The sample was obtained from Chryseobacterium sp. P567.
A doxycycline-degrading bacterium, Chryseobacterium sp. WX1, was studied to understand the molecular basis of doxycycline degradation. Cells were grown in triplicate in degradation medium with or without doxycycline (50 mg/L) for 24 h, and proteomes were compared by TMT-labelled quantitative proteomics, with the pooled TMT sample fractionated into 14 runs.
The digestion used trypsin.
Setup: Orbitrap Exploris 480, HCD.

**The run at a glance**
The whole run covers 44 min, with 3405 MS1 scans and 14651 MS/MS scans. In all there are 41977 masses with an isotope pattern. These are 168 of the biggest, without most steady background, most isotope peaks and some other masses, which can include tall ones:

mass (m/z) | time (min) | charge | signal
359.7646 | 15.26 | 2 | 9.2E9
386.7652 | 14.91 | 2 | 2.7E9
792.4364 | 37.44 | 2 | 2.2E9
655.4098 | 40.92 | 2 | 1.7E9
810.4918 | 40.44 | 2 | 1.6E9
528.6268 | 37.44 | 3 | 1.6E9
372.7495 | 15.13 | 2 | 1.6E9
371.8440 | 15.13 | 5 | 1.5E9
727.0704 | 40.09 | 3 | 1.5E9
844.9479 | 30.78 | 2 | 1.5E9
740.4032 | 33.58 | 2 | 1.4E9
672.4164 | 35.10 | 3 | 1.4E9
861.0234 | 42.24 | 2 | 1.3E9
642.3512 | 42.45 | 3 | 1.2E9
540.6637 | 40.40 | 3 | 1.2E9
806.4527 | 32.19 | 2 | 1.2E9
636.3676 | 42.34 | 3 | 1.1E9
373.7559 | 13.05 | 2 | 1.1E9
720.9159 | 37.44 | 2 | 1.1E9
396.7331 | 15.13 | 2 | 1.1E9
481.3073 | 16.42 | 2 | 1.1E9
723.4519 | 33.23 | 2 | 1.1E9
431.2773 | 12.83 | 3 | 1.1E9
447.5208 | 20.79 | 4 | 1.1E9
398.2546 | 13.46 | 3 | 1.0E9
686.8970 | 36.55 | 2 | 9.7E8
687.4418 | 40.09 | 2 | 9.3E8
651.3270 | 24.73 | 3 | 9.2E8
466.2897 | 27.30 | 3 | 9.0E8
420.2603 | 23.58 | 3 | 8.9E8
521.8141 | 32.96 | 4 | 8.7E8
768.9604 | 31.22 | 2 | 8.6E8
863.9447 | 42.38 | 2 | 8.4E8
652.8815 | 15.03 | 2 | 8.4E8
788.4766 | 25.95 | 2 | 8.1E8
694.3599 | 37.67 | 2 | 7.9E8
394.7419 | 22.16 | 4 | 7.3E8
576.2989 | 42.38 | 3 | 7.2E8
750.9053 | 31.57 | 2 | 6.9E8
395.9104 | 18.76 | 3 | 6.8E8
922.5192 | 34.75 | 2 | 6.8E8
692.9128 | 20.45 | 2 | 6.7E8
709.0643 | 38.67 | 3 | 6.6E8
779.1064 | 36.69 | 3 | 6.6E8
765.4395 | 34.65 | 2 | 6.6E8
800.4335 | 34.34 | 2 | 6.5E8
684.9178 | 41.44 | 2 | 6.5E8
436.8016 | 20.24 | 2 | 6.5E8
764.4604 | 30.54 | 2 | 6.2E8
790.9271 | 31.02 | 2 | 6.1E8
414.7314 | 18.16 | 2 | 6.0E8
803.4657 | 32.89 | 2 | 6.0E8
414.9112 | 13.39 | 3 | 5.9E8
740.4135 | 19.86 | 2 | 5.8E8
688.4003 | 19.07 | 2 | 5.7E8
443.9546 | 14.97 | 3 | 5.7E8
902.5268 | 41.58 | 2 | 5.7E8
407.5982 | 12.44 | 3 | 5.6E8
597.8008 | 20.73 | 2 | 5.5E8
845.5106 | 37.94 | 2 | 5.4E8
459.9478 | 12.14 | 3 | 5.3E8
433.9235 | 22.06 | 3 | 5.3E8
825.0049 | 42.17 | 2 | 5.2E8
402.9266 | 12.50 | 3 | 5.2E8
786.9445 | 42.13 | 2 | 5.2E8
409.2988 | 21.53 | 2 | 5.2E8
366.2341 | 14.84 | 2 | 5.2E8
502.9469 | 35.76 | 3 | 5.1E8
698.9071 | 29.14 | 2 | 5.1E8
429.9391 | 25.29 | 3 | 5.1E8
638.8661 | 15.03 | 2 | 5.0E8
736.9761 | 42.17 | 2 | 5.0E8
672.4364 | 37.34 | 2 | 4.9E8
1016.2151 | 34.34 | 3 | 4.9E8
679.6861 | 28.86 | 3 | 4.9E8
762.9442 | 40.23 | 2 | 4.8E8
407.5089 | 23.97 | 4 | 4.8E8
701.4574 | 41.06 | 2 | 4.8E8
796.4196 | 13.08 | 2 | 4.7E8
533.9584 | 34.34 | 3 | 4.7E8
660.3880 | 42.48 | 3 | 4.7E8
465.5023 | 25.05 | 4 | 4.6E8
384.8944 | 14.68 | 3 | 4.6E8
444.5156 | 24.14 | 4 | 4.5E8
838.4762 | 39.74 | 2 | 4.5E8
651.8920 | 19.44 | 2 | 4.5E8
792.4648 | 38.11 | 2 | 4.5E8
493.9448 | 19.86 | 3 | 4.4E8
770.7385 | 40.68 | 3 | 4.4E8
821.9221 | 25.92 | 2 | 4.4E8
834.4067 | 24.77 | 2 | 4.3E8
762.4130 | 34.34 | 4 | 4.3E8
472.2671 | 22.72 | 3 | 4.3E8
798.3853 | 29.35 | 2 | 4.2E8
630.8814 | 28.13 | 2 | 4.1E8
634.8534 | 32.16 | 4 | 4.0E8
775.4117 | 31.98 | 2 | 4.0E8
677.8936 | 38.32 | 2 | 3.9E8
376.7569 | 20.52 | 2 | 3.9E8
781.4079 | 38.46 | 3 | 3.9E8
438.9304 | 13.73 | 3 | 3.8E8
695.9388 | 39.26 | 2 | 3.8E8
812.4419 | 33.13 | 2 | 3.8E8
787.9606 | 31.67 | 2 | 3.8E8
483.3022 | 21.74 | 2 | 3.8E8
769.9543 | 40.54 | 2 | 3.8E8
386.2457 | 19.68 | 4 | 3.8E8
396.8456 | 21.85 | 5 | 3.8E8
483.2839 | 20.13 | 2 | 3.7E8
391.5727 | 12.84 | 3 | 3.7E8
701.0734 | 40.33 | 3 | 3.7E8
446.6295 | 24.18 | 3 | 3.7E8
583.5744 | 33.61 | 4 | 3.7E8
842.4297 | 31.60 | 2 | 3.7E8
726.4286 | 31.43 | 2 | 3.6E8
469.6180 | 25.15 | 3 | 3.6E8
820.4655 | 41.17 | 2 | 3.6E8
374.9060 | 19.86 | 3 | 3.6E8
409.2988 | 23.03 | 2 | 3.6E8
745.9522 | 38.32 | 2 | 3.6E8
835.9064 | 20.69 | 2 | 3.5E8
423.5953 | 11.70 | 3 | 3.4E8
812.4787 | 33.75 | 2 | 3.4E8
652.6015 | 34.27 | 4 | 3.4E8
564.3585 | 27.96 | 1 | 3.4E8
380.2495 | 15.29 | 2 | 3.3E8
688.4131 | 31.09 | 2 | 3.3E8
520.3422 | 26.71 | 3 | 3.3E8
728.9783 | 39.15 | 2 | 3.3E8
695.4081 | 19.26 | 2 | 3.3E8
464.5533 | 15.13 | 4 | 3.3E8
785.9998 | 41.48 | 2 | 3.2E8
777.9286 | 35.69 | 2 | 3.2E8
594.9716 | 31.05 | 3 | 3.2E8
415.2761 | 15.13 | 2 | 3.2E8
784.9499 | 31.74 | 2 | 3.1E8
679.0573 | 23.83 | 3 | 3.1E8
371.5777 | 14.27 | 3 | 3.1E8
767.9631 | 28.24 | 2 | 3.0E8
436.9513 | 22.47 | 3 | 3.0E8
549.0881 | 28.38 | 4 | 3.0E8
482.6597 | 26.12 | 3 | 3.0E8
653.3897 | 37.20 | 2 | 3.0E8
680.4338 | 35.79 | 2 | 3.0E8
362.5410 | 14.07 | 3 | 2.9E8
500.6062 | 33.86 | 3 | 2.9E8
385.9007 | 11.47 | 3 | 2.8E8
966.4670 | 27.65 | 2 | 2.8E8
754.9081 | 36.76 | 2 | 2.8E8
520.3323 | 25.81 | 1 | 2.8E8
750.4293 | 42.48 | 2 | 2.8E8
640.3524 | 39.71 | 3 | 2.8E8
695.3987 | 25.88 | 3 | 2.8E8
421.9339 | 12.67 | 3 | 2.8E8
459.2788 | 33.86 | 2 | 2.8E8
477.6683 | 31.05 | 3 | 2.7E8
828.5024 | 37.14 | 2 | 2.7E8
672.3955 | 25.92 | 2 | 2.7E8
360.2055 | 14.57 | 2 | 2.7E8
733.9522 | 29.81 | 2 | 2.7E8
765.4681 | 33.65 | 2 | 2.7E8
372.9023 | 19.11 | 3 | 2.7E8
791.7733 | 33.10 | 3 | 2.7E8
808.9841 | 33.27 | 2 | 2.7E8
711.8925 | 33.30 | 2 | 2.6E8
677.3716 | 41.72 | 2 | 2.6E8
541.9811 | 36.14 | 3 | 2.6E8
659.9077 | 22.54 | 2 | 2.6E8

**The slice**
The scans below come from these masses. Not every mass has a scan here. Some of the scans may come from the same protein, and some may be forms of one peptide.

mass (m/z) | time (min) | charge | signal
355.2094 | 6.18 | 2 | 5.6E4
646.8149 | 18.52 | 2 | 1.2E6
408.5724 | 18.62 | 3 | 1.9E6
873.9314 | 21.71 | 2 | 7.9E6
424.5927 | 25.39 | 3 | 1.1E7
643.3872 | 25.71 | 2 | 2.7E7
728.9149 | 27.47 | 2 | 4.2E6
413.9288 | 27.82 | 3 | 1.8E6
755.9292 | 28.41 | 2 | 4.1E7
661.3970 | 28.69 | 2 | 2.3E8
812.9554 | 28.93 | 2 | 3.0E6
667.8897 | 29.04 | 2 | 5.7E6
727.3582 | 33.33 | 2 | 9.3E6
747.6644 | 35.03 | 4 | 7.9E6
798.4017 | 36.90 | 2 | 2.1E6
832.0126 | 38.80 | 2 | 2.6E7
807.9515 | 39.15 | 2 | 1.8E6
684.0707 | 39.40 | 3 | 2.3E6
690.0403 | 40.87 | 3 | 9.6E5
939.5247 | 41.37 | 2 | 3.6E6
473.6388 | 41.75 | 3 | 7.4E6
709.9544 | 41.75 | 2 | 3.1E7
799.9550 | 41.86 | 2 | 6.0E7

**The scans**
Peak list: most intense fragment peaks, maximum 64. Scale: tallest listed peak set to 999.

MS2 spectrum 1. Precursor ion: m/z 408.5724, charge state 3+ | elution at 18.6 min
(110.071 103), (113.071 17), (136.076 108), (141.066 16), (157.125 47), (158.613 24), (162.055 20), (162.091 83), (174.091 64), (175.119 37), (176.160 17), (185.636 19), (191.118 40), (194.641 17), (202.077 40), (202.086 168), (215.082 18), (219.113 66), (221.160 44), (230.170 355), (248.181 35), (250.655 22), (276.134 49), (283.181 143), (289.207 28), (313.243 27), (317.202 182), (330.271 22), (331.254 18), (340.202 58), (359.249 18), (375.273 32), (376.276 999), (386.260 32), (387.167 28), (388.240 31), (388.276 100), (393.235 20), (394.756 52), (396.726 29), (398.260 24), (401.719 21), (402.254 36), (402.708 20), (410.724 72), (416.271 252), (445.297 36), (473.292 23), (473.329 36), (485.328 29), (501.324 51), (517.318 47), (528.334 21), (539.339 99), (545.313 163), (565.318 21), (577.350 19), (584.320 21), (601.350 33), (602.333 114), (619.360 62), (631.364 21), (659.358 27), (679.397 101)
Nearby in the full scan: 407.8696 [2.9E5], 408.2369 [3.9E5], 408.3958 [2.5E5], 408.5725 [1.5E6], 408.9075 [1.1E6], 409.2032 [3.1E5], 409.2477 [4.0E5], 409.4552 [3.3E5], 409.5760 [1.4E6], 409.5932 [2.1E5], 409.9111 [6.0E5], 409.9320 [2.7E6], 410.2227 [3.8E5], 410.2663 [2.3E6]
Best match: [TMT6plex]-SVEGT[Dehydrated]YK[TMT6plex] (fairly high, 90%)
Protein: Signal peptide peptidase SppA (sppA, A0A411DK62, Chryseobacterium indologenes)
Fragment assignments: {"int(GT[Dehydrated]-CO)": 113.071, "immonium Y": 136.076, "int(GT[Dehydrated])": 141.066, "intact tag": 230.170, "a1+": 289.207, "b1+": 317.202, "y4++": 340.202, "y1-NH3+": 359.249, "y1+": 376.276, "a2+": 388.276, "b2-H2O+": 398.260, "b2+": 416.271, "a3+": 517.318, "y2+": 539.339, "b3+": 545.313, "b4-H2O+": 584.320, "b4+": 602.333, "y4+": 679.397}

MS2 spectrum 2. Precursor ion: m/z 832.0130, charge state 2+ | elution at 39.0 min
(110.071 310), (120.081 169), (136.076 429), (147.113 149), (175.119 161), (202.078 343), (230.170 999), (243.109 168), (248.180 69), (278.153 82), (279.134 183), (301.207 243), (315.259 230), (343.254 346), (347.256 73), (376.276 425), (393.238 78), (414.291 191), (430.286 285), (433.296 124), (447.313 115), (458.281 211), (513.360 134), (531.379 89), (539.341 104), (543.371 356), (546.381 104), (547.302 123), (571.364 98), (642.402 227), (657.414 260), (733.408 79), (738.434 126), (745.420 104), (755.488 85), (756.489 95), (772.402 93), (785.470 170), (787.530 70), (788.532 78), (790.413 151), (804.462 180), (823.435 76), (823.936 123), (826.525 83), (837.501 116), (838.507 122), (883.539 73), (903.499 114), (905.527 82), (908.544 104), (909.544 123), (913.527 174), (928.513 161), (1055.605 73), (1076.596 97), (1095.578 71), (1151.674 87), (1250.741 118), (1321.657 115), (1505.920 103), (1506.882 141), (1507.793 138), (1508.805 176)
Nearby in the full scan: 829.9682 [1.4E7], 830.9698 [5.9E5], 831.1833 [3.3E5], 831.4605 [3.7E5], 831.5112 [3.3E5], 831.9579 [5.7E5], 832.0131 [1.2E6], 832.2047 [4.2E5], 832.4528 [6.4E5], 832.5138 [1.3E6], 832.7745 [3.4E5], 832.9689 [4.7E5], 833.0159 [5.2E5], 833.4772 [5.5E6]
Best match: [TMT6plex]-AIVEIAGLQYK[TMT6plex] (high, 99%)
Protein: Large ribosomal subunit protein bL21 (rplU, A0A411DPG2, Chryseobacterium indologenes)
Fragment assignments: {"immonium Y": 136.076, "intact tag": 230.170, "b1+": 301.207, "y1+": 376.276, "b2+": 414.291, "b3+": 513.360, "y2+": 539.341, "b4+": 642.402, "b5+": 755.488, "b6+": 826.525, "y5+": 837.501, "y5+ M+1": 838.507, "b7+": 883.539, "y6+": 908.544}

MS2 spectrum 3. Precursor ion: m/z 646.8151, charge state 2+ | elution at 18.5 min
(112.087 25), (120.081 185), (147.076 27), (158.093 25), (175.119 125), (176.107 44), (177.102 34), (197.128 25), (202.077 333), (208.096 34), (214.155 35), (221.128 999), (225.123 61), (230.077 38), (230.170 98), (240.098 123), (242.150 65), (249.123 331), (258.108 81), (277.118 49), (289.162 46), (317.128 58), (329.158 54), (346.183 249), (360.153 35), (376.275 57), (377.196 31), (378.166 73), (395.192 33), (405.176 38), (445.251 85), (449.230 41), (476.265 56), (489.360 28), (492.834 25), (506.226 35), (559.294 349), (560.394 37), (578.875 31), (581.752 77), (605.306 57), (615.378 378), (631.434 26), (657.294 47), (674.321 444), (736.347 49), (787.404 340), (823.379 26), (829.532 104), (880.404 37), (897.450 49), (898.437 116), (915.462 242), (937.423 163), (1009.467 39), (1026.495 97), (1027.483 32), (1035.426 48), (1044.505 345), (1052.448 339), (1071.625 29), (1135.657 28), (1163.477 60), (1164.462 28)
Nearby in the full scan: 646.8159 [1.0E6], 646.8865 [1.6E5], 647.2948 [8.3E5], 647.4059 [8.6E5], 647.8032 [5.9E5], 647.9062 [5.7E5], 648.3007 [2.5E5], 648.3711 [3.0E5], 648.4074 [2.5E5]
Best match: TFEQIDNVGGGR (high, 99%)
Protein: Signal peptide peptidase SppA (sppA, A0A411DK62, Chryseobacterium indologenes)
Fragment assignments: {"immonium R-NH3": 112.087, "immonium F": 120.081, "y1-NH3+": 158.093, "y1+": 175.119, "int(QI-CO)": 214.155, "a2+": 221.128, "int(DN)": 230.077, "int(EQ-H2O)": 240.098, "int(QI)": 242.150, "b2+": 249.123, "int(EQ)": 258.108, "int(FE)": 277.118, "y3+": 289.162, "y4-NH3+": 329.158, "y4+": 346.183, "b3-H2O+": 360.153, "b3+": 378.166, "int(FEQ)": 405.176, "y5+": 445.251, "y9-H2O++": 449.230, "b4+": 506.226, "y6+": 559.294, "y7-NH3+": 657.294, "y7+": 674.321, "y8+": 787.404, "y9-H2O+": 897.450, "y9-NH3+": 898.437, "y9+": 915.462, "y10-H2O+": 1026.495, "y10-NH3+": 1027.483, "y10+": 1044.505}

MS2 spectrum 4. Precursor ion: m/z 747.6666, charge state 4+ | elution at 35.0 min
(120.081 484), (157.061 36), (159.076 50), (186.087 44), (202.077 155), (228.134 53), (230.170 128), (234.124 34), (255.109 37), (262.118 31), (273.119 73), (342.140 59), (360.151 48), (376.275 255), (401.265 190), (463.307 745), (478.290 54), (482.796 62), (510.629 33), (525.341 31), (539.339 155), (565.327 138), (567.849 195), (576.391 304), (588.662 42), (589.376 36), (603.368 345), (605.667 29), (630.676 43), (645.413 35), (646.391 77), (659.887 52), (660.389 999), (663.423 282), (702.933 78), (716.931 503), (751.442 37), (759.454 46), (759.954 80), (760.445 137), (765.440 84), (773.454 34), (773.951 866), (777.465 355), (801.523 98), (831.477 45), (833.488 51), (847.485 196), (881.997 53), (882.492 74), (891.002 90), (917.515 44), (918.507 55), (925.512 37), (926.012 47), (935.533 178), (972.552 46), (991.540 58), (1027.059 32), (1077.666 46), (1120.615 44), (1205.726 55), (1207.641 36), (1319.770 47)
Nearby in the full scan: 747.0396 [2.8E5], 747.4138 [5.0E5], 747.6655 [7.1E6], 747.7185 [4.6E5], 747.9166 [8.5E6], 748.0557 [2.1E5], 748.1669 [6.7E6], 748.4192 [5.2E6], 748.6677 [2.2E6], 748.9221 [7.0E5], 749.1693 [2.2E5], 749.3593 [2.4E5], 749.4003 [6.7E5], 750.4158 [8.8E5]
Best match: [TMT6plex]-K[TMT6plex]VDYLGANLNFSSGGASANSLSK[TMT6plex] (high, 99%)
Protein: Insulinase family protein (EU348_15440, A0A411DQ42, Chryseobacterium indologenes)
Fragment assignments: {"immonium F": 120.081, "int(AS)": 159.076, "int(AN)": 186.087, "int(NL)": 228.134, "intact tag": 230.170, "int(NF-CO)": 234.124, "int(SAN-H2O)": 255.109, "int(NF)": 262.118, "int(SAN)": 273.119, "int(SANS)": 360.151, "y1+": 376.275, "b3++": 401.265, "y2+": 463.307, "b4++": 482.796, "b5++": 539.339, "b6++": 567.849, "y3+": 576.391, "b7++": 603.368, "y4-H2O+": 645.413, "y4-NH3+": 646.391, "b8++": 660.389, "y4+": 663.423, "b9++": 716.931, "y5-H2O+": 759.454, "y5-NH3+": 760.445, "b10-NH3++": 765.440, "b10++": 773.951, "y5+": 777.465, "b3+": 801.523, "y6-NH3+": 831.477, "b11++": 847.485, "b12-H2O++": 881.997, "b12-NH3++": 882.492, "b12++": 891.002, "y7-NH3+": 918.507, "b13-H2O++": 925.512, "b13-NH3++": 926.012, "y7+": 935.533, "b15++": 991.540, "b16++": 1027.059, "b5+": 1077.666, "y10+": 1120.615, "b7+": 1205.726, "y11+": 1207.641, "b8+": 1319.770}

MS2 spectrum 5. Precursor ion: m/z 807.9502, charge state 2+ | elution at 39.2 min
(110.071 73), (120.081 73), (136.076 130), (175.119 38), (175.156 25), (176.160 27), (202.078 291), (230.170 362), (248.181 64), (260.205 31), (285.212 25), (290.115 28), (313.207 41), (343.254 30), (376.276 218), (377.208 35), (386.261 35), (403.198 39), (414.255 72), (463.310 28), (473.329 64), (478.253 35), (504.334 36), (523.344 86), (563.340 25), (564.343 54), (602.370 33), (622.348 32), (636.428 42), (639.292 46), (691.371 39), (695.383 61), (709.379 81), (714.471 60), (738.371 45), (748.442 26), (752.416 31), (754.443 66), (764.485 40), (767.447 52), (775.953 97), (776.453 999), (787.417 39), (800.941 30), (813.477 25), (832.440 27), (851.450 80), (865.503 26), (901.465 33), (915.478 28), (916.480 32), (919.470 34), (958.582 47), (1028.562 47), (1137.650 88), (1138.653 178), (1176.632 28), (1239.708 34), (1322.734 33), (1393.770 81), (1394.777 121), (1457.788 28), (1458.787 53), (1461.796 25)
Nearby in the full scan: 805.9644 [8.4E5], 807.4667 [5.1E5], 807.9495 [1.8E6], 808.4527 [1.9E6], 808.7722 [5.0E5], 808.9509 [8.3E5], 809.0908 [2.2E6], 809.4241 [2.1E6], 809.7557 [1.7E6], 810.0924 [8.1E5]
Best match: [TMT6plex]-M[Oxidation]TPFEQIFK[TMT6plex] (fairly high, 90%)
Protein: Signal peptide peptidase SppA (sppA, A0A411DK62, Chryseobacterium indologenes)
Fragment assignments: {"immonium F": 120.081, "intact tag": 230.170, "y1+": 376.276, "b1+": 377.208, "b2-CH4SO+": 414.255, "b2+": 478.253, "y2+": 523.344, "y3+": 636.428, "y4+": 764.485, "parent-CH4SO++": 775.953, "b5-CH4SO+": 787.417, "b6-CH4SO+": 915.478, "b6-CH4SO+ M+1": 916.480, "b7-CH4SO+": 1028.562, "y7+": 1137.650}

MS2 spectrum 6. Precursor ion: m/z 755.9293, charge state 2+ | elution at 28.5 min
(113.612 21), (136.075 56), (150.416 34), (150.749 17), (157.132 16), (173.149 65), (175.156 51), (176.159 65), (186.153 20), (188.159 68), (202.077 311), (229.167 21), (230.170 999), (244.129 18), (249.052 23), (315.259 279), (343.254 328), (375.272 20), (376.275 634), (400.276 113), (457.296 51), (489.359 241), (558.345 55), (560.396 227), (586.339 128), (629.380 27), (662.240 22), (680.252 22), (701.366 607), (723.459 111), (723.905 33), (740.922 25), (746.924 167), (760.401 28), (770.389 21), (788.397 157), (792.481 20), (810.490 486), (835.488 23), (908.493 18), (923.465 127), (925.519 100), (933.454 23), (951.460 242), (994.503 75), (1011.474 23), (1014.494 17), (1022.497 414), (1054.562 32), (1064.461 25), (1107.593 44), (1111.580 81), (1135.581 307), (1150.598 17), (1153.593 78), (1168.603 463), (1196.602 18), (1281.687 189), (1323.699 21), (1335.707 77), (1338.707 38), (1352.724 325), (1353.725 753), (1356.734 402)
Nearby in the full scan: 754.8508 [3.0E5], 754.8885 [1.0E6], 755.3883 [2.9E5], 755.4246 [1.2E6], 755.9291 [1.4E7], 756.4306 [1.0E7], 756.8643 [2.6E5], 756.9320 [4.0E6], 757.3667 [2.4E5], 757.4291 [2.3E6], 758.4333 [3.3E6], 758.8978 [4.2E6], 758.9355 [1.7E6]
Best match: [TMT6plex]-IGGEDSYAIK[TMT6plex] (high, 99%)
Protein: Insulinase family protein (EU348_15440, A0A411DQ42, Chryseobacterium indologenes)
Fragment assignments: {"immonium Y": 136.075, "intact tag": 230.170, "a1+": 315.259, "b1+": 343.254, "y1+": 376.275, "b2+": 400.276, "b3+": 457.296, "y2+": 489.359, "a4+": 558.345, "y3+": 560.396, "b4+": 586.339, "b5+": 701.366, "y4+": 723.459, "parent-H2O++": 746.924, "a6+": 760.401, "b6-H2O+": 770.389, "b6+": 788.397, "y5-H2O+": 792.481, "y5+": 810.490, "y6-NH3+": 908.493, "a7+": 923.465, "y6+": 925.519, "b7-H2O+": 933.454, "b7+": 951.460, "a8+": 994.503, "b8+": 1022.497, "y7+": 1054.562, "a9+": 1107.593, "y8+": 1111.580, "b9+": 1135.581, "y9-H2O+": 1150.598, "y9+": 1168.603}

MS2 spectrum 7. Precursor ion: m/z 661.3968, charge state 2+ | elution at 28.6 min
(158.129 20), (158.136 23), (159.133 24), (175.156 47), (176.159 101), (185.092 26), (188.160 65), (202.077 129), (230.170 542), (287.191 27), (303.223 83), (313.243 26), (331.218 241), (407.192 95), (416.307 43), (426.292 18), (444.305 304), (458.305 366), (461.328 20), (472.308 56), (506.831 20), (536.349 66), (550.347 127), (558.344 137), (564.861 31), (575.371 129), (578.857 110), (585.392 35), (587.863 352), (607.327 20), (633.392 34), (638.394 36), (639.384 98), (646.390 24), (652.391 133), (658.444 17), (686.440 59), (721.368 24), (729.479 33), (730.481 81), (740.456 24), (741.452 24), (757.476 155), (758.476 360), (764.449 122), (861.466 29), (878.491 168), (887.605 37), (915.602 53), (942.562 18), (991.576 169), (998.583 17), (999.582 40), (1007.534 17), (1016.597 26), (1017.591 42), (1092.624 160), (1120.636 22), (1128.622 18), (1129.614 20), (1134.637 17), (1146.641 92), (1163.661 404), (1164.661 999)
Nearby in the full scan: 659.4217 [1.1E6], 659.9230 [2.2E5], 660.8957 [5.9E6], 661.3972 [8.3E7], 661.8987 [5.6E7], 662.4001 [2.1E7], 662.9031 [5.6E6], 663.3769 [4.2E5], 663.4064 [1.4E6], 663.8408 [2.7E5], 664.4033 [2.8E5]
Best match: [TMT6plex]-TINK[TMT6plex]PSGF (high, 99%)
Protein: Uncharacterized protein (EG352_12295, A0AAD1DW29, Chryseobacterium indologenes)
Fragment assignments: {"intact tag": 230.170, "a1+": 303.223, "b1+": 331.218, "y4+": 407.192, "a2+": 416.307, "b2-H2O+": 426.292, "b2+": 444.305, "b4++": 458.305, "b5++": 506.831, "b6++": 550.347, "b3+": 558.344, "b7++": 578.857, "int(INK[TMT6plex])": 585.392, "parent-H2O++": 652.391, "y5+": 764.449, "y6-NH3+": 861.466, "y6+": 878.491, "a4+": 887.605, "b4+": 915.602, "y7+": 991.576}

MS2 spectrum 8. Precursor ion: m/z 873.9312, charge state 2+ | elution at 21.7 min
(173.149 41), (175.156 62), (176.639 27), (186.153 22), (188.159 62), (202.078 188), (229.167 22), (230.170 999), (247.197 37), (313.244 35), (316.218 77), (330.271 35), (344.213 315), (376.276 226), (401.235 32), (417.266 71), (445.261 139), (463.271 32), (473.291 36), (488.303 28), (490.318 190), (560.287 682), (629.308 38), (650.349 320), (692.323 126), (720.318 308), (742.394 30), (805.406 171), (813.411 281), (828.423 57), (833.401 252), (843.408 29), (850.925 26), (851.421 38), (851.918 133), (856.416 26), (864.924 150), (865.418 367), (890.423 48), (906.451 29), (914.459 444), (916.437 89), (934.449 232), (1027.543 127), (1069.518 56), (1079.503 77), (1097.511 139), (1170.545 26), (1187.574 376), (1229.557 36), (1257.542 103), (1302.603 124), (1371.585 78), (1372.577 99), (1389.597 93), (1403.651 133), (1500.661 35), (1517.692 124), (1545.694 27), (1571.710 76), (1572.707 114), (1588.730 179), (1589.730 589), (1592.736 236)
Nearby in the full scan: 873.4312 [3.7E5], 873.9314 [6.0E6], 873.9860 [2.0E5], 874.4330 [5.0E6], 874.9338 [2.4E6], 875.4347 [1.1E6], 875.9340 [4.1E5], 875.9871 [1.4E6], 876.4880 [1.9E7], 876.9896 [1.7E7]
Best match: [TMT6plex]-NTDC[Carbamidomethyl]ITYC[Carbamidomethyl]NK[TMT6plex] (high, 99%)
Protein: RagB/SusD family nutrient uptake outer membrane protein (EG352_00085, A0AAD0YP43, Chryseobacterium indologenes)
Fragment assignments: {"intact tag": 230.170, "a1+": 316.218, "b1+": 344.213, "y1+": 376.276, "a2+": 417.266, "b2+": 445.261, "y2-NH3+": 473.291, "y2+": 490.318, "b3+": 560.287, "y3+": 650.349, "a4+": 692.323, "b4+": 720.318, "a5+": 805.406, "y4+": 813.411, "b5+": 833.401, "parent-H2O++": 864.924, "parent-NH3++": 865.418, "a6+": 906.451, "y5+": 914.459, "b6-H2O+": 916.437, "b6+": 934.449, "y6+": 1027.543, "a7+": 1069.518, "b7-H2O+": 1079.503, "b7+": 1097.511, "y7-NH3+": 1170.545, "y7+": 1187.574, "b8+": 1257.542, "y8+": 1302.603, "b9+": 1371.585, "b9+ M+1": 1372.577, "y9+": 1403.651}

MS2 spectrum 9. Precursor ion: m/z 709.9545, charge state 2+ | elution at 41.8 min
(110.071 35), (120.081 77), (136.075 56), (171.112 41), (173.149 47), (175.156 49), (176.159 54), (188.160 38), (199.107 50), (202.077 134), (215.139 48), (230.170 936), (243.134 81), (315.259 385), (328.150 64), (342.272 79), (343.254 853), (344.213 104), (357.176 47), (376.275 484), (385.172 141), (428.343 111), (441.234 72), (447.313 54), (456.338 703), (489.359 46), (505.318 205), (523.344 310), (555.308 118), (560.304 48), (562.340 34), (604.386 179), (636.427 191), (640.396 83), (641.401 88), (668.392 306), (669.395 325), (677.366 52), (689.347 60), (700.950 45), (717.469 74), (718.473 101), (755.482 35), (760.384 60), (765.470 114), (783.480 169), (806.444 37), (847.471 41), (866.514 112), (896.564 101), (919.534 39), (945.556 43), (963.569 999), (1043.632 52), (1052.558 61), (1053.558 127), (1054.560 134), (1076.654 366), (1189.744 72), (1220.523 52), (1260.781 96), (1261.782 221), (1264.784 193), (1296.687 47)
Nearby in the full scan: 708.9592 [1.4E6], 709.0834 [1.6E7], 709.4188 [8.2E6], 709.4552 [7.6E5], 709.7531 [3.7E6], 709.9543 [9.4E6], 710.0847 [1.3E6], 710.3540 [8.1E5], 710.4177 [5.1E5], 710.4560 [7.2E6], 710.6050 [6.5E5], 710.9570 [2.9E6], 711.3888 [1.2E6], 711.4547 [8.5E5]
Best match: [TMT6plex]-ILPTEIFK[TMT6plex] (high, 99%)
Protein: LysR family transcriptional regulator (EU348_13060, A0A411DNW0, Chryseobacterium indologenes)
Fragment assignments: {"immonium F": 120.081, "int(PT-CO)": 171.112, "int(PT)": 199.107, "int(EI-CO)": 215.139, "intact tag": 230.170, "int(EI)": 243.134, "a1+": 315.259, "int(PTE)": 328.150, "b1+": 343.254, "y1+": 376.275, "a2+": 428.343, "int(LPTE)": 441.234, "b2+": 456.338, "y2+": 523.344, "y3+": 636.427, "parent-H2O++": 700.950, "a5+": 755.482, "y4+": 765.470, "b5+": 783.480, "y5+": 866.514, "b6+": 896.564, "y6-H2O+": 945.556, "y6+": 963.569, "b7+": 1043.632, "y7+": 1076.654}

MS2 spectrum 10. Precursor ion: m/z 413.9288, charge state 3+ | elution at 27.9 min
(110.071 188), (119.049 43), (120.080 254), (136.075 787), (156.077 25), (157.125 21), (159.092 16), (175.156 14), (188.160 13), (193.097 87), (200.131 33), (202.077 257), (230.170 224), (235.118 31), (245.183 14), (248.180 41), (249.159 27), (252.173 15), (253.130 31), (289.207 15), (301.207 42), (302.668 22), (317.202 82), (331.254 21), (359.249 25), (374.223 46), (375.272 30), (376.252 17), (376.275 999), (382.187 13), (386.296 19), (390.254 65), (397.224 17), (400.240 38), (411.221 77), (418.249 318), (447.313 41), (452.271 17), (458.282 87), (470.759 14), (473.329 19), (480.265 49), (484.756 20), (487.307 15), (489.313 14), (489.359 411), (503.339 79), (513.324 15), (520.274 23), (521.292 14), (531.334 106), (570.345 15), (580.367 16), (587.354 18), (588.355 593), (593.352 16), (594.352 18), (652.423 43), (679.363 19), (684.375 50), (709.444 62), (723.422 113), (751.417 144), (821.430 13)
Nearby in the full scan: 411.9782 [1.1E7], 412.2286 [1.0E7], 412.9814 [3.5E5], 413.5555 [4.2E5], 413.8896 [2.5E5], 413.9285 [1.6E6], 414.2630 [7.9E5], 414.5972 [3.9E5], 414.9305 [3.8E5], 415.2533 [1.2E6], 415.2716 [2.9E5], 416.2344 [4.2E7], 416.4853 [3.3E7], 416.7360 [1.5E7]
Best match: [TMT6plex]-STIGYIK[TMT6plex] (low, 45%); else [TMT6plex]-STLGYIK[TMT6plex] (low, 45%)
Protein: Uncharacterized protein (QX233_00665, A0AAJ1R080, Chryseobacterium gambrini)
Fragment assignments for the leading candidate: {"immonium Y": 136.075, "intact tag": 230.170, "y2++": 245.183, "a1+": 289.207, "b1+": 317.202, "y1-NH3+": 359.249, "y1+": 376.275, "a2+": 390.254, "b2-H2O+": 400.240, "b2+": 418.249, "y2+": 489.359, "a3+": 503.339, "b3-H2O+": 513.324, "b3+": 531.334, "b4-H2O+": 570.345, "b4+": 588.355, "y3+": 652.423, "y4+": 709.444, "a5+": 723.422, "b5+": 751.417}

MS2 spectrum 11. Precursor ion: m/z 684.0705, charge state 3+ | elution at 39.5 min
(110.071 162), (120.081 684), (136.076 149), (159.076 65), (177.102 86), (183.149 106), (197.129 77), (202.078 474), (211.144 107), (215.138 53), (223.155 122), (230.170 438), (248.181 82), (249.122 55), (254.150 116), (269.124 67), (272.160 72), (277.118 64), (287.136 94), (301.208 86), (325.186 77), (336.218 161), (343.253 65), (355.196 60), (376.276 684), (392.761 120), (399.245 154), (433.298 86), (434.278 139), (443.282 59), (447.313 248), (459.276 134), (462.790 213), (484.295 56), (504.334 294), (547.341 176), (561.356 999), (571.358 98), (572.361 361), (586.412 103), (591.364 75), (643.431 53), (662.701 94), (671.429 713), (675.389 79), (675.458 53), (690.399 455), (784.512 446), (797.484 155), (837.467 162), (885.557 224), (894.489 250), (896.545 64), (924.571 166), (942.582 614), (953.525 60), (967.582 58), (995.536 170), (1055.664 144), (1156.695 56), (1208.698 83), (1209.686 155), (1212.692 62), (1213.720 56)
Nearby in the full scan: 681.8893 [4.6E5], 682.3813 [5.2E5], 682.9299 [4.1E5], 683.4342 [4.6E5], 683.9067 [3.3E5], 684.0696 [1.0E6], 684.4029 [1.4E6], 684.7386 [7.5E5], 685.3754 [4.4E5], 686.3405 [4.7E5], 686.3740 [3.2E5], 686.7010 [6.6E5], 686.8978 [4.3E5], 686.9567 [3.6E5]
Best match: [TMT6plex]-TQIVITGITGFEGGAK[TMT6plex] (high, 99%)
Protein: Large ribosomal subunit protein bL21 (rplU, A0A411DPG2, Chryseobacterium indologenes)
Fragment assignments: {"immonium F": 120.081, "int(TG)": 159.076, "int(IT-H2O)": 197.129, "int(IT)": 215.138, "intact tag": 230.170, "int(FE-CO)": 249.122, "int(ITG-H2O)": 254.150, "int(ITG)": 272.160, "int(FE)": 277.118, "y1+": 376.276, "y2+": 447.313, "b2+": 459.276, "y3+": 504.334, "y4+": 561.356, "b3+": 572.361, "a4+": 643.431, "b4+": 671.429, "y5+": 690.399, "b5+": 784.512, "y6+": 837.467, "b6+": 885.557, "y7+": 894.489, "b7-H2O+": 924.571, "b7+": 942.582, "y8+": 995.536, "b8+": 1055.664}

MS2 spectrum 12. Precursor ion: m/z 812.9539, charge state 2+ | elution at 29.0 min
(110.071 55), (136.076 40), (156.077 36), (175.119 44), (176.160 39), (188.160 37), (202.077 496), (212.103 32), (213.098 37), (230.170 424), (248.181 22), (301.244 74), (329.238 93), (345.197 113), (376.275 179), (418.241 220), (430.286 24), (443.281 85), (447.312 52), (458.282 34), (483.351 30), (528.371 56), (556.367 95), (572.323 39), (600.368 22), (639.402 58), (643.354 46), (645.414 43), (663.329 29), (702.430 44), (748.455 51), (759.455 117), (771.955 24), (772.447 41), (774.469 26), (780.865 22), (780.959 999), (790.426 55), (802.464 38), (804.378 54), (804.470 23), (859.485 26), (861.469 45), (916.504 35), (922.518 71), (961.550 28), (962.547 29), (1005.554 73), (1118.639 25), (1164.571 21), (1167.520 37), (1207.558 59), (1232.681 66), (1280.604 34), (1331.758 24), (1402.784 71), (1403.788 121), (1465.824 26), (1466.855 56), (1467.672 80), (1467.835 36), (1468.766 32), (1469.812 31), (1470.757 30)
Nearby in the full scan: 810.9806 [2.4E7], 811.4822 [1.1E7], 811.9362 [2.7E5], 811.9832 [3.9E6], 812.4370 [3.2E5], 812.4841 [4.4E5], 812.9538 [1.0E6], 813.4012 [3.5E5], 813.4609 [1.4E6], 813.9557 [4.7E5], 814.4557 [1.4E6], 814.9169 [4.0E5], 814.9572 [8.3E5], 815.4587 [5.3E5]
Best match: [TMT6plex]-VNLM[Oxidation]YGGPTAK[TMT6plex] (fairly high, 90%)
Protein: MCE family protein (EU348_13330, A0A411DP20, Chryseobacterium indologenes)
Fragment assignments: {"immonium Y": 136.076, "intact tag": 230.170, "a1+": 301.244, "b1+": 329.238, "y1+": 376.275, "y2-NH3+": 430.286, "b2+": 443.281, "y2+": 447.312, "a3+": 528.371, "b3+": 556.367, "b4-CH4SO+": 639.402, "y4+": 645.414, "y5+": 702.430, "y6+": 759.455, "parent-CH4SO++": 780.959, "b5-CH4SO+": 802.464, "b6-CH4SO+": 859.485, "b7-CH4SO+": 916.504, "y7+": 922.518, "y8-CH4SO+": 1005.554, "y9-CH4SO+": 1118.639, "y10-CH4SO+": 1232.681}

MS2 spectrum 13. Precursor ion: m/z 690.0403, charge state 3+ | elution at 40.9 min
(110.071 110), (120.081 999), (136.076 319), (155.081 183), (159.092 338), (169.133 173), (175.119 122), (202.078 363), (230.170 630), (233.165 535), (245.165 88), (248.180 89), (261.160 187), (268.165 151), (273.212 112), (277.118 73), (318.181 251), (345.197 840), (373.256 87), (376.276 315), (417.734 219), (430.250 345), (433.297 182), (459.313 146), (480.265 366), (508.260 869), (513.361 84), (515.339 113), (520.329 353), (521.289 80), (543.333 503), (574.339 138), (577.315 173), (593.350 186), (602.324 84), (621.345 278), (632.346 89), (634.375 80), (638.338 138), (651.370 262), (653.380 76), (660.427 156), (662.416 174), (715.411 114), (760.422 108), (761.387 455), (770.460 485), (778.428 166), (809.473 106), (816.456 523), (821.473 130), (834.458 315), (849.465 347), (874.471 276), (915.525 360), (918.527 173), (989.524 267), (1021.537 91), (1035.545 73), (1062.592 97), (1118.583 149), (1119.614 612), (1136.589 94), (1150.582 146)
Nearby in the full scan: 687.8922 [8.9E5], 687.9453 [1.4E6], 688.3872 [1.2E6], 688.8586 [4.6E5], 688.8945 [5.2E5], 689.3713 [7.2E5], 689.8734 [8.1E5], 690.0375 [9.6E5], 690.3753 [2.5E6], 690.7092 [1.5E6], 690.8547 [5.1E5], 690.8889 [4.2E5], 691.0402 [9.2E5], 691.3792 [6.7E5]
Best match: [TMT6plex]-N[Deamidated]SSLEIFEPGLMSGK[TMT6plex] (high, 99%)
Protein: MCE family protein (EU348_13330, A0A411DP20, Chryseobacterium indologenes)
Fragment assignments: {"immonium F": 120.081, "intact tag": 230.170, "int(PGL)": 268.165, "b1+": 345.197, "y1+": 376.276, "y2+": 433.297, "y3+": 520.329, "b4+": 632.346, "y4+": 651.370, "b5+": 761.387, "y6+": 821.473, "b6+": 874.471, "y7+": 918.527, "b7+": 1021.537, "b8+": 1150.582}

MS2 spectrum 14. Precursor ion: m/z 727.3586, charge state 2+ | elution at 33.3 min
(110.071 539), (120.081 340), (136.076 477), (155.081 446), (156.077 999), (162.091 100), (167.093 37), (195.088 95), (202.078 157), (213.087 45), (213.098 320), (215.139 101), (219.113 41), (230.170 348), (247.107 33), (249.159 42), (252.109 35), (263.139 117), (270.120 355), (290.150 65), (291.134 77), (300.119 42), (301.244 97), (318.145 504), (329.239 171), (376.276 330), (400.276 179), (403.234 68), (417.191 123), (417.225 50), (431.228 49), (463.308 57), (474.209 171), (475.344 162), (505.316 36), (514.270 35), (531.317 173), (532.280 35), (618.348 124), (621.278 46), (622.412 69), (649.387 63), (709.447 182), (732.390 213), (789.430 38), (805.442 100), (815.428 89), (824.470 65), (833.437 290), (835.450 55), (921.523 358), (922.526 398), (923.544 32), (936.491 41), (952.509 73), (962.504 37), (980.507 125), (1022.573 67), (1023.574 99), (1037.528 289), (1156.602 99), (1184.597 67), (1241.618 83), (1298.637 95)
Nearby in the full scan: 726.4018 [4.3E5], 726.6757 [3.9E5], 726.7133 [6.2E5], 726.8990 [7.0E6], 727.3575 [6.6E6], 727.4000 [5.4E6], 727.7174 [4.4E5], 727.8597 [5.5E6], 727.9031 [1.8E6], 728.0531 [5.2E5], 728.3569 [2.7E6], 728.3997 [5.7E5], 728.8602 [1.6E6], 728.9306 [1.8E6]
Best match: [TMT6plex]-VAMSNTFGFGGH (high, 99%)
Protein: 3-oxoacyl-[acyl-carrier-protein] synthase 2 (fabF, A0A1Z3W4X1, Chryseobacterium indologenes)
Fragment assignments: {"immonium H": 110.071, "immonium F": 120.081, "y1+": 156.077, "y2-H2O+": 195.088, "y2+": 213.098, "intact tag": 230.170, "y3-H2O+": 252.109, "y3+": 270.120, "a1+": 301.244, "b1+": 329.239, "b2+": 400.276, "y4+": 417.191, "y5+": 474.209, "b3+": 531.317, "b4+": 618.348, "y6+": 621.278, "b5+": 732.390, "a6+": 805.442, "b6-H2O+": 815.428, "b6+": 833.437, "a7+": 952.509, "b7-H2O+": 962.504, "b7+": 980.507, "b8+": 1037.528, "a9+": 1156.602, "b9+": 1184.597, "b10+": 1241.618, "b11+": 1298.637}

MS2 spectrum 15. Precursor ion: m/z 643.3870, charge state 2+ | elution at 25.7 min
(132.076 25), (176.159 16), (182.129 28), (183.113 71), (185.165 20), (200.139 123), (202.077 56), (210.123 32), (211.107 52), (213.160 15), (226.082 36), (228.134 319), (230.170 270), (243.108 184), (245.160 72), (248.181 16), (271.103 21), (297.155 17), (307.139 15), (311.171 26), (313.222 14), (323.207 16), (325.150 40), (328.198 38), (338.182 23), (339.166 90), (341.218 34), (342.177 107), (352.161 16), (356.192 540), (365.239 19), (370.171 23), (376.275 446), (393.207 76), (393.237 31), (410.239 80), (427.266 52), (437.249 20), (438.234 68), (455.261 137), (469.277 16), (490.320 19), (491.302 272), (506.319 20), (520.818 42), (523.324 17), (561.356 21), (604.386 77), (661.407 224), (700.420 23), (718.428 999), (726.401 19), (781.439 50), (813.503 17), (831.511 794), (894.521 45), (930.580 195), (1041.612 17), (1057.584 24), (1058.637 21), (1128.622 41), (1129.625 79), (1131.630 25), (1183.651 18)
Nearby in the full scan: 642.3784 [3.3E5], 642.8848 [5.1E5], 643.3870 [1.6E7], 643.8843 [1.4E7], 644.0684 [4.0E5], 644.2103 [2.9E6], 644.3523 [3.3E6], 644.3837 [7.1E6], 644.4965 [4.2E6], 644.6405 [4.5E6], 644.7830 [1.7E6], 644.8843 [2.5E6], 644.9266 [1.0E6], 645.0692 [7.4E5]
Best match: LNQVIGGIDK[TMT6plex] (high, 99%)
Protein: MCE family protein (EU348_13330, A0A411DP20, Chryseobacterium indologenes)
Fragment assignments: {"int(VI-CO)": 185.165, "a2+": 200.139, "b2-H2O+": 210.123, "b2-NH3+": 211.107, "int(VI)": 213.160, "b2+": 228.134, "intact tag": 230.170, "int(NQ)": 243.108, "a3+": 328.198, "b3-H2O+": 338.182, "b3-NH3+": 339.166, "int(QVI)": 341.218, "int(NQV)": 342.177, "b3+": 356.192, "y1+": 376.275, "a4+": 427.266, "b4-H2O+": 437.249, "b4-NH3+": 438.234, "b4+": 455.261, "y2+": 491.302, "y8-H2O++": 520.818, "y3+": 604.386, "y4+": 661.407, "y5-H2O+": 700.420, "y5+": 718.428, "y6-H2O+": 813.503, "y6+": 831.511, "y7+": 930.580, "y8-NH3+": 1041.612, "y8+": 1058.637}

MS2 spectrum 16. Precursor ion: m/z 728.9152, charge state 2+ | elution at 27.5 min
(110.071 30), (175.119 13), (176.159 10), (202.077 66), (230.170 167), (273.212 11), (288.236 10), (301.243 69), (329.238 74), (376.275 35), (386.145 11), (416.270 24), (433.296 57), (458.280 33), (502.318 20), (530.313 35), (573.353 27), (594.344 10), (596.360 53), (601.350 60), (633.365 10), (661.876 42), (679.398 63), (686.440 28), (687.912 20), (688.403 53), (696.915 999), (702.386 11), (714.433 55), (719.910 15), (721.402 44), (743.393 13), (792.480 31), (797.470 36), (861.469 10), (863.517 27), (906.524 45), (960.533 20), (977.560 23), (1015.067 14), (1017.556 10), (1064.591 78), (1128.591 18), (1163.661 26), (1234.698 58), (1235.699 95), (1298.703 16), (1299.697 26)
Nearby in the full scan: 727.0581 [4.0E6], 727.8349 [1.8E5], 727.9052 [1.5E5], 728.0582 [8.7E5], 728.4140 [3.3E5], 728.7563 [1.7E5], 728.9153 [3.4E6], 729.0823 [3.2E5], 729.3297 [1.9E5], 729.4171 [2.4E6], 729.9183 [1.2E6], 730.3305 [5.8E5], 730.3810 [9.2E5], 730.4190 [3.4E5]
Best match: [TMT6plex]-VSNALM[Oxidation]YGK[TMT6plex] (high, 99%)
Protein: Insulinase family protein (EU348_15440, A0A411DQ42, Chryseobacterium indologenes)
Fragment assignments: {"intact tag": 230.170, "a1+": 301.243, "b1+": 329.238, "y1+": 376.275, "b2+": 416.270, "y2+": 433.296, "a3+": 502.318, "b3+": 530.313, "a4+": 573.353, "y3+": 596.360, "b4+": 601.350, "y4-CH4SO+": 679.398, "a5+": 686.440, "parent-CH4SO++": 696.915, "b5+": 714.433, "parent-H2O++": 719.910, "y4+": 743.393, "y5-CH4SO+": 792.480, "b6-CH4SO+": 797.470, "b6+": 861.469, "y6-CH4SO+": 863.517, "b7-CH4SO+": 960.533, "y7-CH4SO+": 977.560, "b8-CH4SO+": 1017.556, "y8-CH4SO+": 1064.591, "y8+": 1128.591}

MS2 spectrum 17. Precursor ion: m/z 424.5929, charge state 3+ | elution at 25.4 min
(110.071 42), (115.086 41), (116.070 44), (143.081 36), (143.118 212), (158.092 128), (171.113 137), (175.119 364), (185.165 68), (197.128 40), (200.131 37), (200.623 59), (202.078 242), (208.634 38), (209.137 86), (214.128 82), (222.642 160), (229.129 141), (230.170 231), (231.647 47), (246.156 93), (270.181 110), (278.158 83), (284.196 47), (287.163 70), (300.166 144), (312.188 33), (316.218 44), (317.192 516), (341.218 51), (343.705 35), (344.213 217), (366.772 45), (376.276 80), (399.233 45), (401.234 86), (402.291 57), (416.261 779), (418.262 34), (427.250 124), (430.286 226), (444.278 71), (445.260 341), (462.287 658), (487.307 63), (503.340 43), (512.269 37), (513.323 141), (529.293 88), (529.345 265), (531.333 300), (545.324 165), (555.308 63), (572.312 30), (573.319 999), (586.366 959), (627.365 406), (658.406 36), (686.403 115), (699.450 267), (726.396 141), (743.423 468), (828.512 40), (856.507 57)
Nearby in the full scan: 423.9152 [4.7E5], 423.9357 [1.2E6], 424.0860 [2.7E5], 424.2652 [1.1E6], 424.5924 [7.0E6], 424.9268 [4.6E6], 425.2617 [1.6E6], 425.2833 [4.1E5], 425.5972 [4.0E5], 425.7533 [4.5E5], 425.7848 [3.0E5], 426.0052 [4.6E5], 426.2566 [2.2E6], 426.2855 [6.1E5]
Best match: [TMT6plex]-NTQLGLVAAR (high, 99%)
Protein: 3-oxoacyl-[acyl-carrier-protein] synthase 2 (fabF, A0A1Z3W4X1, Chryseobacterium indologenes)
Fragment assignments: {"int(AA-CO)": 115.086, "int(AA)": 143.081, "int(LG-CO)": 143.118, "y1-NH3+": 158.092, "int(LG)": 171.113, "y1+": 175.119, "y4++": 208.634, "y2-NH3+": 229.129, "intact tag": 230.170, "y2+": 246.156, "int(GLV)": 270.181, "int(LGL)": 284.196, "y3-NH3+": 300.166, "a1+": 316.218, "y3+": 317.192, "int(GLVA)": 341.218, "b1+": 344.213, "y4-NH3+": 399.233, "y4+": 416.261, "b2-H2O+": 427.250, "b2+": 445.260, "y5+": 529.345, "a3+": 545.324, "b3-H2O+": 555.308, "b3+": 573.319, "y6+": 586.366, "a4+": 658.406, "b4+": 686.403, "y7+": 699.450, "b5-NH3+": 726.396, "b5+": 743.423, "a6+": 828.512, "b6+": 856.507}

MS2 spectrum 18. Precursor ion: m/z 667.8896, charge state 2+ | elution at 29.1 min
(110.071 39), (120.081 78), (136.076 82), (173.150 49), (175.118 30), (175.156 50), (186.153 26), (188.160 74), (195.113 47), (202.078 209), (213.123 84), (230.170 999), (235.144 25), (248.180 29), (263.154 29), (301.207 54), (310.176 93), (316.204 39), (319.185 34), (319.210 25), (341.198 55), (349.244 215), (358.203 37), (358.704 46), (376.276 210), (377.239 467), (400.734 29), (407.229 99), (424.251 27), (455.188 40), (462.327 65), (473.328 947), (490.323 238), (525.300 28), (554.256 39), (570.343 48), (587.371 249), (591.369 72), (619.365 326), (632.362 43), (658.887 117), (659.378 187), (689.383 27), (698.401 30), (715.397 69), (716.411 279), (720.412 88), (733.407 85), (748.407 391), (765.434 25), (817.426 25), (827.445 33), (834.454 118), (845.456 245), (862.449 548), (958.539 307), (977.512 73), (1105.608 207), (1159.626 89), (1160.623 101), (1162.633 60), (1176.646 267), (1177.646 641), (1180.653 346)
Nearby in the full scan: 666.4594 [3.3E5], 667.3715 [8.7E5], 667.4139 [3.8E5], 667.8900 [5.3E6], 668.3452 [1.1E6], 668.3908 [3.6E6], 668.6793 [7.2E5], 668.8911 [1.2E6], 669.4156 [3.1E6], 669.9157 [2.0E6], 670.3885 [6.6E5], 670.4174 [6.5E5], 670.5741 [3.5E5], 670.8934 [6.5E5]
Best match: [TMT6plex]-FLEENPK[TMT6plex] (high, 99%)
Protein: a variant or close relative of LysR family transcriptional regulator (EU348_13060, A0A411DNW0, Chryseobacterium indologenes)
Fragment assignments: {"immonium F": 120.081, "intact tag": 230.170, "a1+": 349.244, "y1+": 376.276, "b1+": 377.239, "a2+": 462.327, "y2+": 473.328, "b2+": 490.323, "y3-NH3+": 570.343, "y3+": 587.371, "a3+": 591.369, "b3+": 619.365, "parent-H2O++": 658.887, "parent-NH3++": 659.378, "y4-H2O+": 698.401, "y4+": 716.411, "a4+": 720.412, "b4+": 748.407, "y5-H2O+": 827.445, "a5+": 834.454, "y5+": 845.456, "b5+": 862.449, "y6+": 958.539}

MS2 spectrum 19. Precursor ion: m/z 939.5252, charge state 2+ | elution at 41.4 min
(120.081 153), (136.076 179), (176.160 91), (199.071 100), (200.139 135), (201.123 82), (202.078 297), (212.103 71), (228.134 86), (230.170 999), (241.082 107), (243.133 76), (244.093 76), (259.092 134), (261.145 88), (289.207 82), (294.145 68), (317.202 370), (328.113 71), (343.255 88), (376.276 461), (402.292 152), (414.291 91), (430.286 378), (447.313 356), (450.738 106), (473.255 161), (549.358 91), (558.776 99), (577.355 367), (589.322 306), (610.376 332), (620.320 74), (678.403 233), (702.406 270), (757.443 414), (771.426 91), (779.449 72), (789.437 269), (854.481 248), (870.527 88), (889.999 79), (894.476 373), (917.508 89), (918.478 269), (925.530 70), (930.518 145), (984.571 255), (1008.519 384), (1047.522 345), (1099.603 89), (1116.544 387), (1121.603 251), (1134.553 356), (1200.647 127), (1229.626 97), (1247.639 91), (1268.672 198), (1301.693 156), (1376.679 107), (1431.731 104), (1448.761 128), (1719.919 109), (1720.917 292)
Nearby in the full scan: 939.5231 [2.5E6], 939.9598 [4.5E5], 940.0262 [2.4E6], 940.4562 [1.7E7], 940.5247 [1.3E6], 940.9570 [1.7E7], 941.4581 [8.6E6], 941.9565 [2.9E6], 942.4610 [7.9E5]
Best match: [TMT6plex]-SLFTTDNIFYAK[TMT6plex] (high, 99%)
Protein: MCE family protein (EU348_13330, A0A411DP20, Chryseobacterium indologenes)
Fragment assignments: {"immonium F": 120.081, "immonium Y": 136.076, "int(NI-CO)": 200.139, "int(NI)": 228.134, "intact tag": 230.170, "a1+": 289.207, "b1+": 317.202, "y1+": 376.276, "a2+": 402.292, "b2+": 430.286, "y2+": 447.313, "a3+": 549.358, "b3+": 577.355, "y3+": 610.376, "b4+": 678.403, "y4+": 757.443, "b5+": 779.449, "y5+": 870.527, "b6+": 894.476, "parent-H2O++": 930.518, "y6+": 984.571, "b7+": 1008.519, "y7+": 1099.603, "b8+": 1121.603, "y8+": 1200.647, "b9+": 1268.672, "y9+": 1301.693, "b10+": 1431.731, "y10+": 1448.761}

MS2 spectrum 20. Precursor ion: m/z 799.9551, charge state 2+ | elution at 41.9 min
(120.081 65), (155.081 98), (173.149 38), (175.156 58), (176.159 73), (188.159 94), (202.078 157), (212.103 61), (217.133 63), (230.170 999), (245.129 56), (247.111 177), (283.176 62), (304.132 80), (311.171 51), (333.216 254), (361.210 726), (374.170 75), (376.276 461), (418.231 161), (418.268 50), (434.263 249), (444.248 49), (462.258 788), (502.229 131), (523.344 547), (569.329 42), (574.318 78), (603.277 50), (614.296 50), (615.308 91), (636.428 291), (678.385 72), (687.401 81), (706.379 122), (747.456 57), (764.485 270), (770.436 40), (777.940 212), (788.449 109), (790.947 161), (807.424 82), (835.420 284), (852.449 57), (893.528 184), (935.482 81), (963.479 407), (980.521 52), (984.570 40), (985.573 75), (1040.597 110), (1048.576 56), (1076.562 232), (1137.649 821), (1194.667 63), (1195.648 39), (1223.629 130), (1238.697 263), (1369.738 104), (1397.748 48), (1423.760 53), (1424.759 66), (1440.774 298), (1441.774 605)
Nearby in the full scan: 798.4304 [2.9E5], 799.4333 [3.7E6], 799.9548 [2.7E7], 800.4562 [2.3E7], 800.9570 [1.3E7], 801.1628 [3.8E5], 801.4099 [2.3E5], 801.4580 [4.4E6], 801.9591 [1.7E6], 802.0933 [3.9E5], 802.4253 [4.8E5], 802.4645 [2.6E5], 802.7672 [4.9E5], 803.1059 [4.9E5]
Relative to scan 5, the neutral mass is about 15.99 Da lighter. Shared peaks include that scan's y1+, y2+, y3+, y4+ and y7+. Moved by the same mass: scan 5's b1+ to 361.210, b2+ to 462.258.
Best match: [TMT6plex]-MTPFEQIFK[TMT6plex] (high, 99%)
Protein: Signal peptide peptidase SppA (sppA, A0A411DK62, Chryseobacterium indologenes)
Fragment assignments: {"immonium F": 120.081, "int(PF-CO)": 217.133, "intact tag": 230.170, "int(PF)": 245.129, "a1+": 333.216, "b1+": 361.210, "int(PFE)": 374.170, "y1+": 376.276, "a2+": 434.263, "b2-H2O+": 444.248, "b2+": 462.258, "int(PFEQ)": 502.229, "y2+": 523.344, "y7++": 569.329, "int(PFEQI)": 615.308, "y3+": 636.428, "a4+": 678.385, "b4+": 706.379, "y4-NH3+": 747.456, "y4+": 764.485, "parent-H2O++": 790.947, "a5+": 807.424, "b5+": 835.420, "y5+": 893.528, "a6+": 935.482, "b6+": 963.479, "y6+": 1040.597, "b7+": 1076.562, "y7+": 1137.649, "b8+": 1223.629, "y8+": 1238.697}

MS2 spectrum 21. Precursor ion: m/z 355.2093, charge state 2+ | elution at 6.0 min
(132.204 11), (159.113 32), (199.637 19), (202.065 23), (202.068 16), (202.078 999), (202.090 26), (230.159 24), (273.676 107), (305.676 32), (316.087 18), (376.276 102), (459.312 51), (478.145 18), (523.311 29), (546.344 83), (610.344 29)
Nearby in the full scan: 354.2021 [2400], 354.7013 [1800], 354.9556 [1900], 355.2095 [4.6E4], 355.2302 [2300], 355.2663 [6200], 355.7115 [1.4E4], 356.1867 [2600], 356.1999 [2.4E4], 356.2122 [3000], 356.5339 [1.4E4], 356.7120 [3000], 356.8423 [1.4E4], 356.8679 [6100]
Best match: unknown

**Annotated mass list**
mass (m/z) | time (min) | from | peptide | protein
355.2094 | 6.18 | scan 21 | unknown | -
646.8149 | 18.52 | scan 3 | TFEQIDNVGGGR | sppA
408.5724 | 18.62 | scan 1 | [TMT6plex]-SVEGT[Dehydrated]YK[TMT6plex] | sppA
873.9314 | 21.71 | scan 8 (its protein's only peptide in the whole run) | [TMT6plex]-NTDC[Carbamidomethyl]ITYC[Carbamidomethyl]NK[TMT6plex] | RagB/SusD family nutrient uptake outer membrane protein (A0AAD0YP43) (rests on one peptide)
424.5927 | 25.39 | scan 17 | [TMT6plex]-NTQLGLVAAR | fabF
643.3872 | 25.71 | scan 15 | LNQVIGGIDK[TMT6plex] | MCE family protein (A0A411DP20)
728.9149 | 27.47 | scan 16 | [TMT6plex]-VSNALM[Oxidation]YGK[TMT6plex] | Insulinase family protein (A0A411DQ42)
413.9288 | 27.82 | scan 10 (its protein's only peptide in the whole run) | [TMT6plex]-STIGYIK[TMT6plex] (I or L uncertain) | Uncharacterized protein (A0AAJ1R080) (rests on one peptide)
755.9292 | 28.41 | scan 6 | [TMT6plex]-IGGEDSYAIK[TMT6plex] | Insulinase family protein (A0A411DQ42)
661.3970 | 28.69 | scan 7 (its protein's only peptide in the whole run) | [TMT6plex]-TINK[TMT6plex]PSGF | Uncharacterized protein (A0AAD1DW29) (rests on one peptide)
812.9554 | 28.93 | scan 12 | [TMT6plex]-VNLM[Oxidation]YGGPTAK[TMT6plex] | MCE family protein (A0A411DP20)
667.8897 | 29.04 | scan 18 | [TMT6plex]-FLEENPK[TMT6plex] | a variant or close relative of LysR family transcriptional regulator (A0A411DNW0)
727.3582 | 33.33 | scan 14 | [TMT6plex]-VAMSNTFGFGGH | fabF
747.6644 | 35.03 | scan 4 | [TMT6plex]-K[TMT6plex]VDYLGANLNFSSGGASANSLSK[TMT6plex] | Insulinase family protein (A0A411DQ42)
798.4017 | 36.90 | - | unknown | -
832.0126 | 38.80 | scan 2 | [TMT6plex]-AIVEIAGLQYK[TMT6plex] | rplU
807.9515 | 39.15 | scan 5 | [TMT6plex]-M[Oxidation]TPFEQIFK[TMT6plex] | sppA
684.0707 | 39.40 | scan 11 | [TMT6plex]-TQIVITGITGFEGGAK[TMT6plex] | rplU
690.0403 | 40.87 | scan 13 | [TMT6plex]-N[Deamidated]SSLEIFEPGLMSGK[TMT6plex] | MCE family protein (A0A411DP20)
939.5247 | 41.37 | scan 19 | [TMT6plex]-SLFTTDNIFYAK[TMT6plex] | MCE family protein (A0A411DP20)
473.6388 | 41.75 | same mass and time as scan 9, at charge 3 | [TMT6plex]-ILPTEIFK[TMT6plex] | LysR family transcriptional regulator (A0A411DNW0)
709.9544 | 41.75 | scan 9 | [TMT6plex]-ILPTEIFK[TMT6plex] | LysR family transcriptional regulator (A0A411DNW0)
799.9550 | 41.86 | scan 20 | [TMT6plex]-MTPFEQIFK[TMT6plex] | sppA

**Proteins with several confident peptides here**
- Scans 1, 3, 5 and 20: 3 peptides of Signal peptide peptidase SppA (sppA, A0A411DK62, Chryseobacterium indologenes). These scans cover residues 455-461, 474-485 and 529-537 of its 585 residues.
- Scans 2 and 11: 2 peptides of Large ribosomal subunit protein bL21 (rplU, A0A411DPG2, Chryseobacterium indologenes). These scans cover residues 3-13 and 93-108 of its 192 residues.
- Scans 4, 6 and 16: 3 peptides of Insulinase family protein (EU348_15440, A0A411DQ42, Chryseobacterium indologenes). These scans cover residues 106-128, 176-184 and 595-604 of its 681 residues.
- Scans 9 and 18: 2 peptides of LysR family transcriptional regulator (EU348_13060, A0A411DNW0, Chryseobacterium indologenes) or of its close relatives.
- Scans 12, 13, 15 and 19: 4 peptides of MCE family protein (EU348_13330, A0A411DP20, Chryseobacterium indologenes). These scans cover residues 31-42, 95-109, 113-123 and 256-265 of its 316 residues.
- Scans 14 and 17: 2 peptides of 3-oxoacyl-[acyl-carrier-protein] synthase 2 (fabF, A0A1Z3W4X1, Chryseobacterium indologenes). These scans cover residues 74-83 and 394-405 of its 414 residues.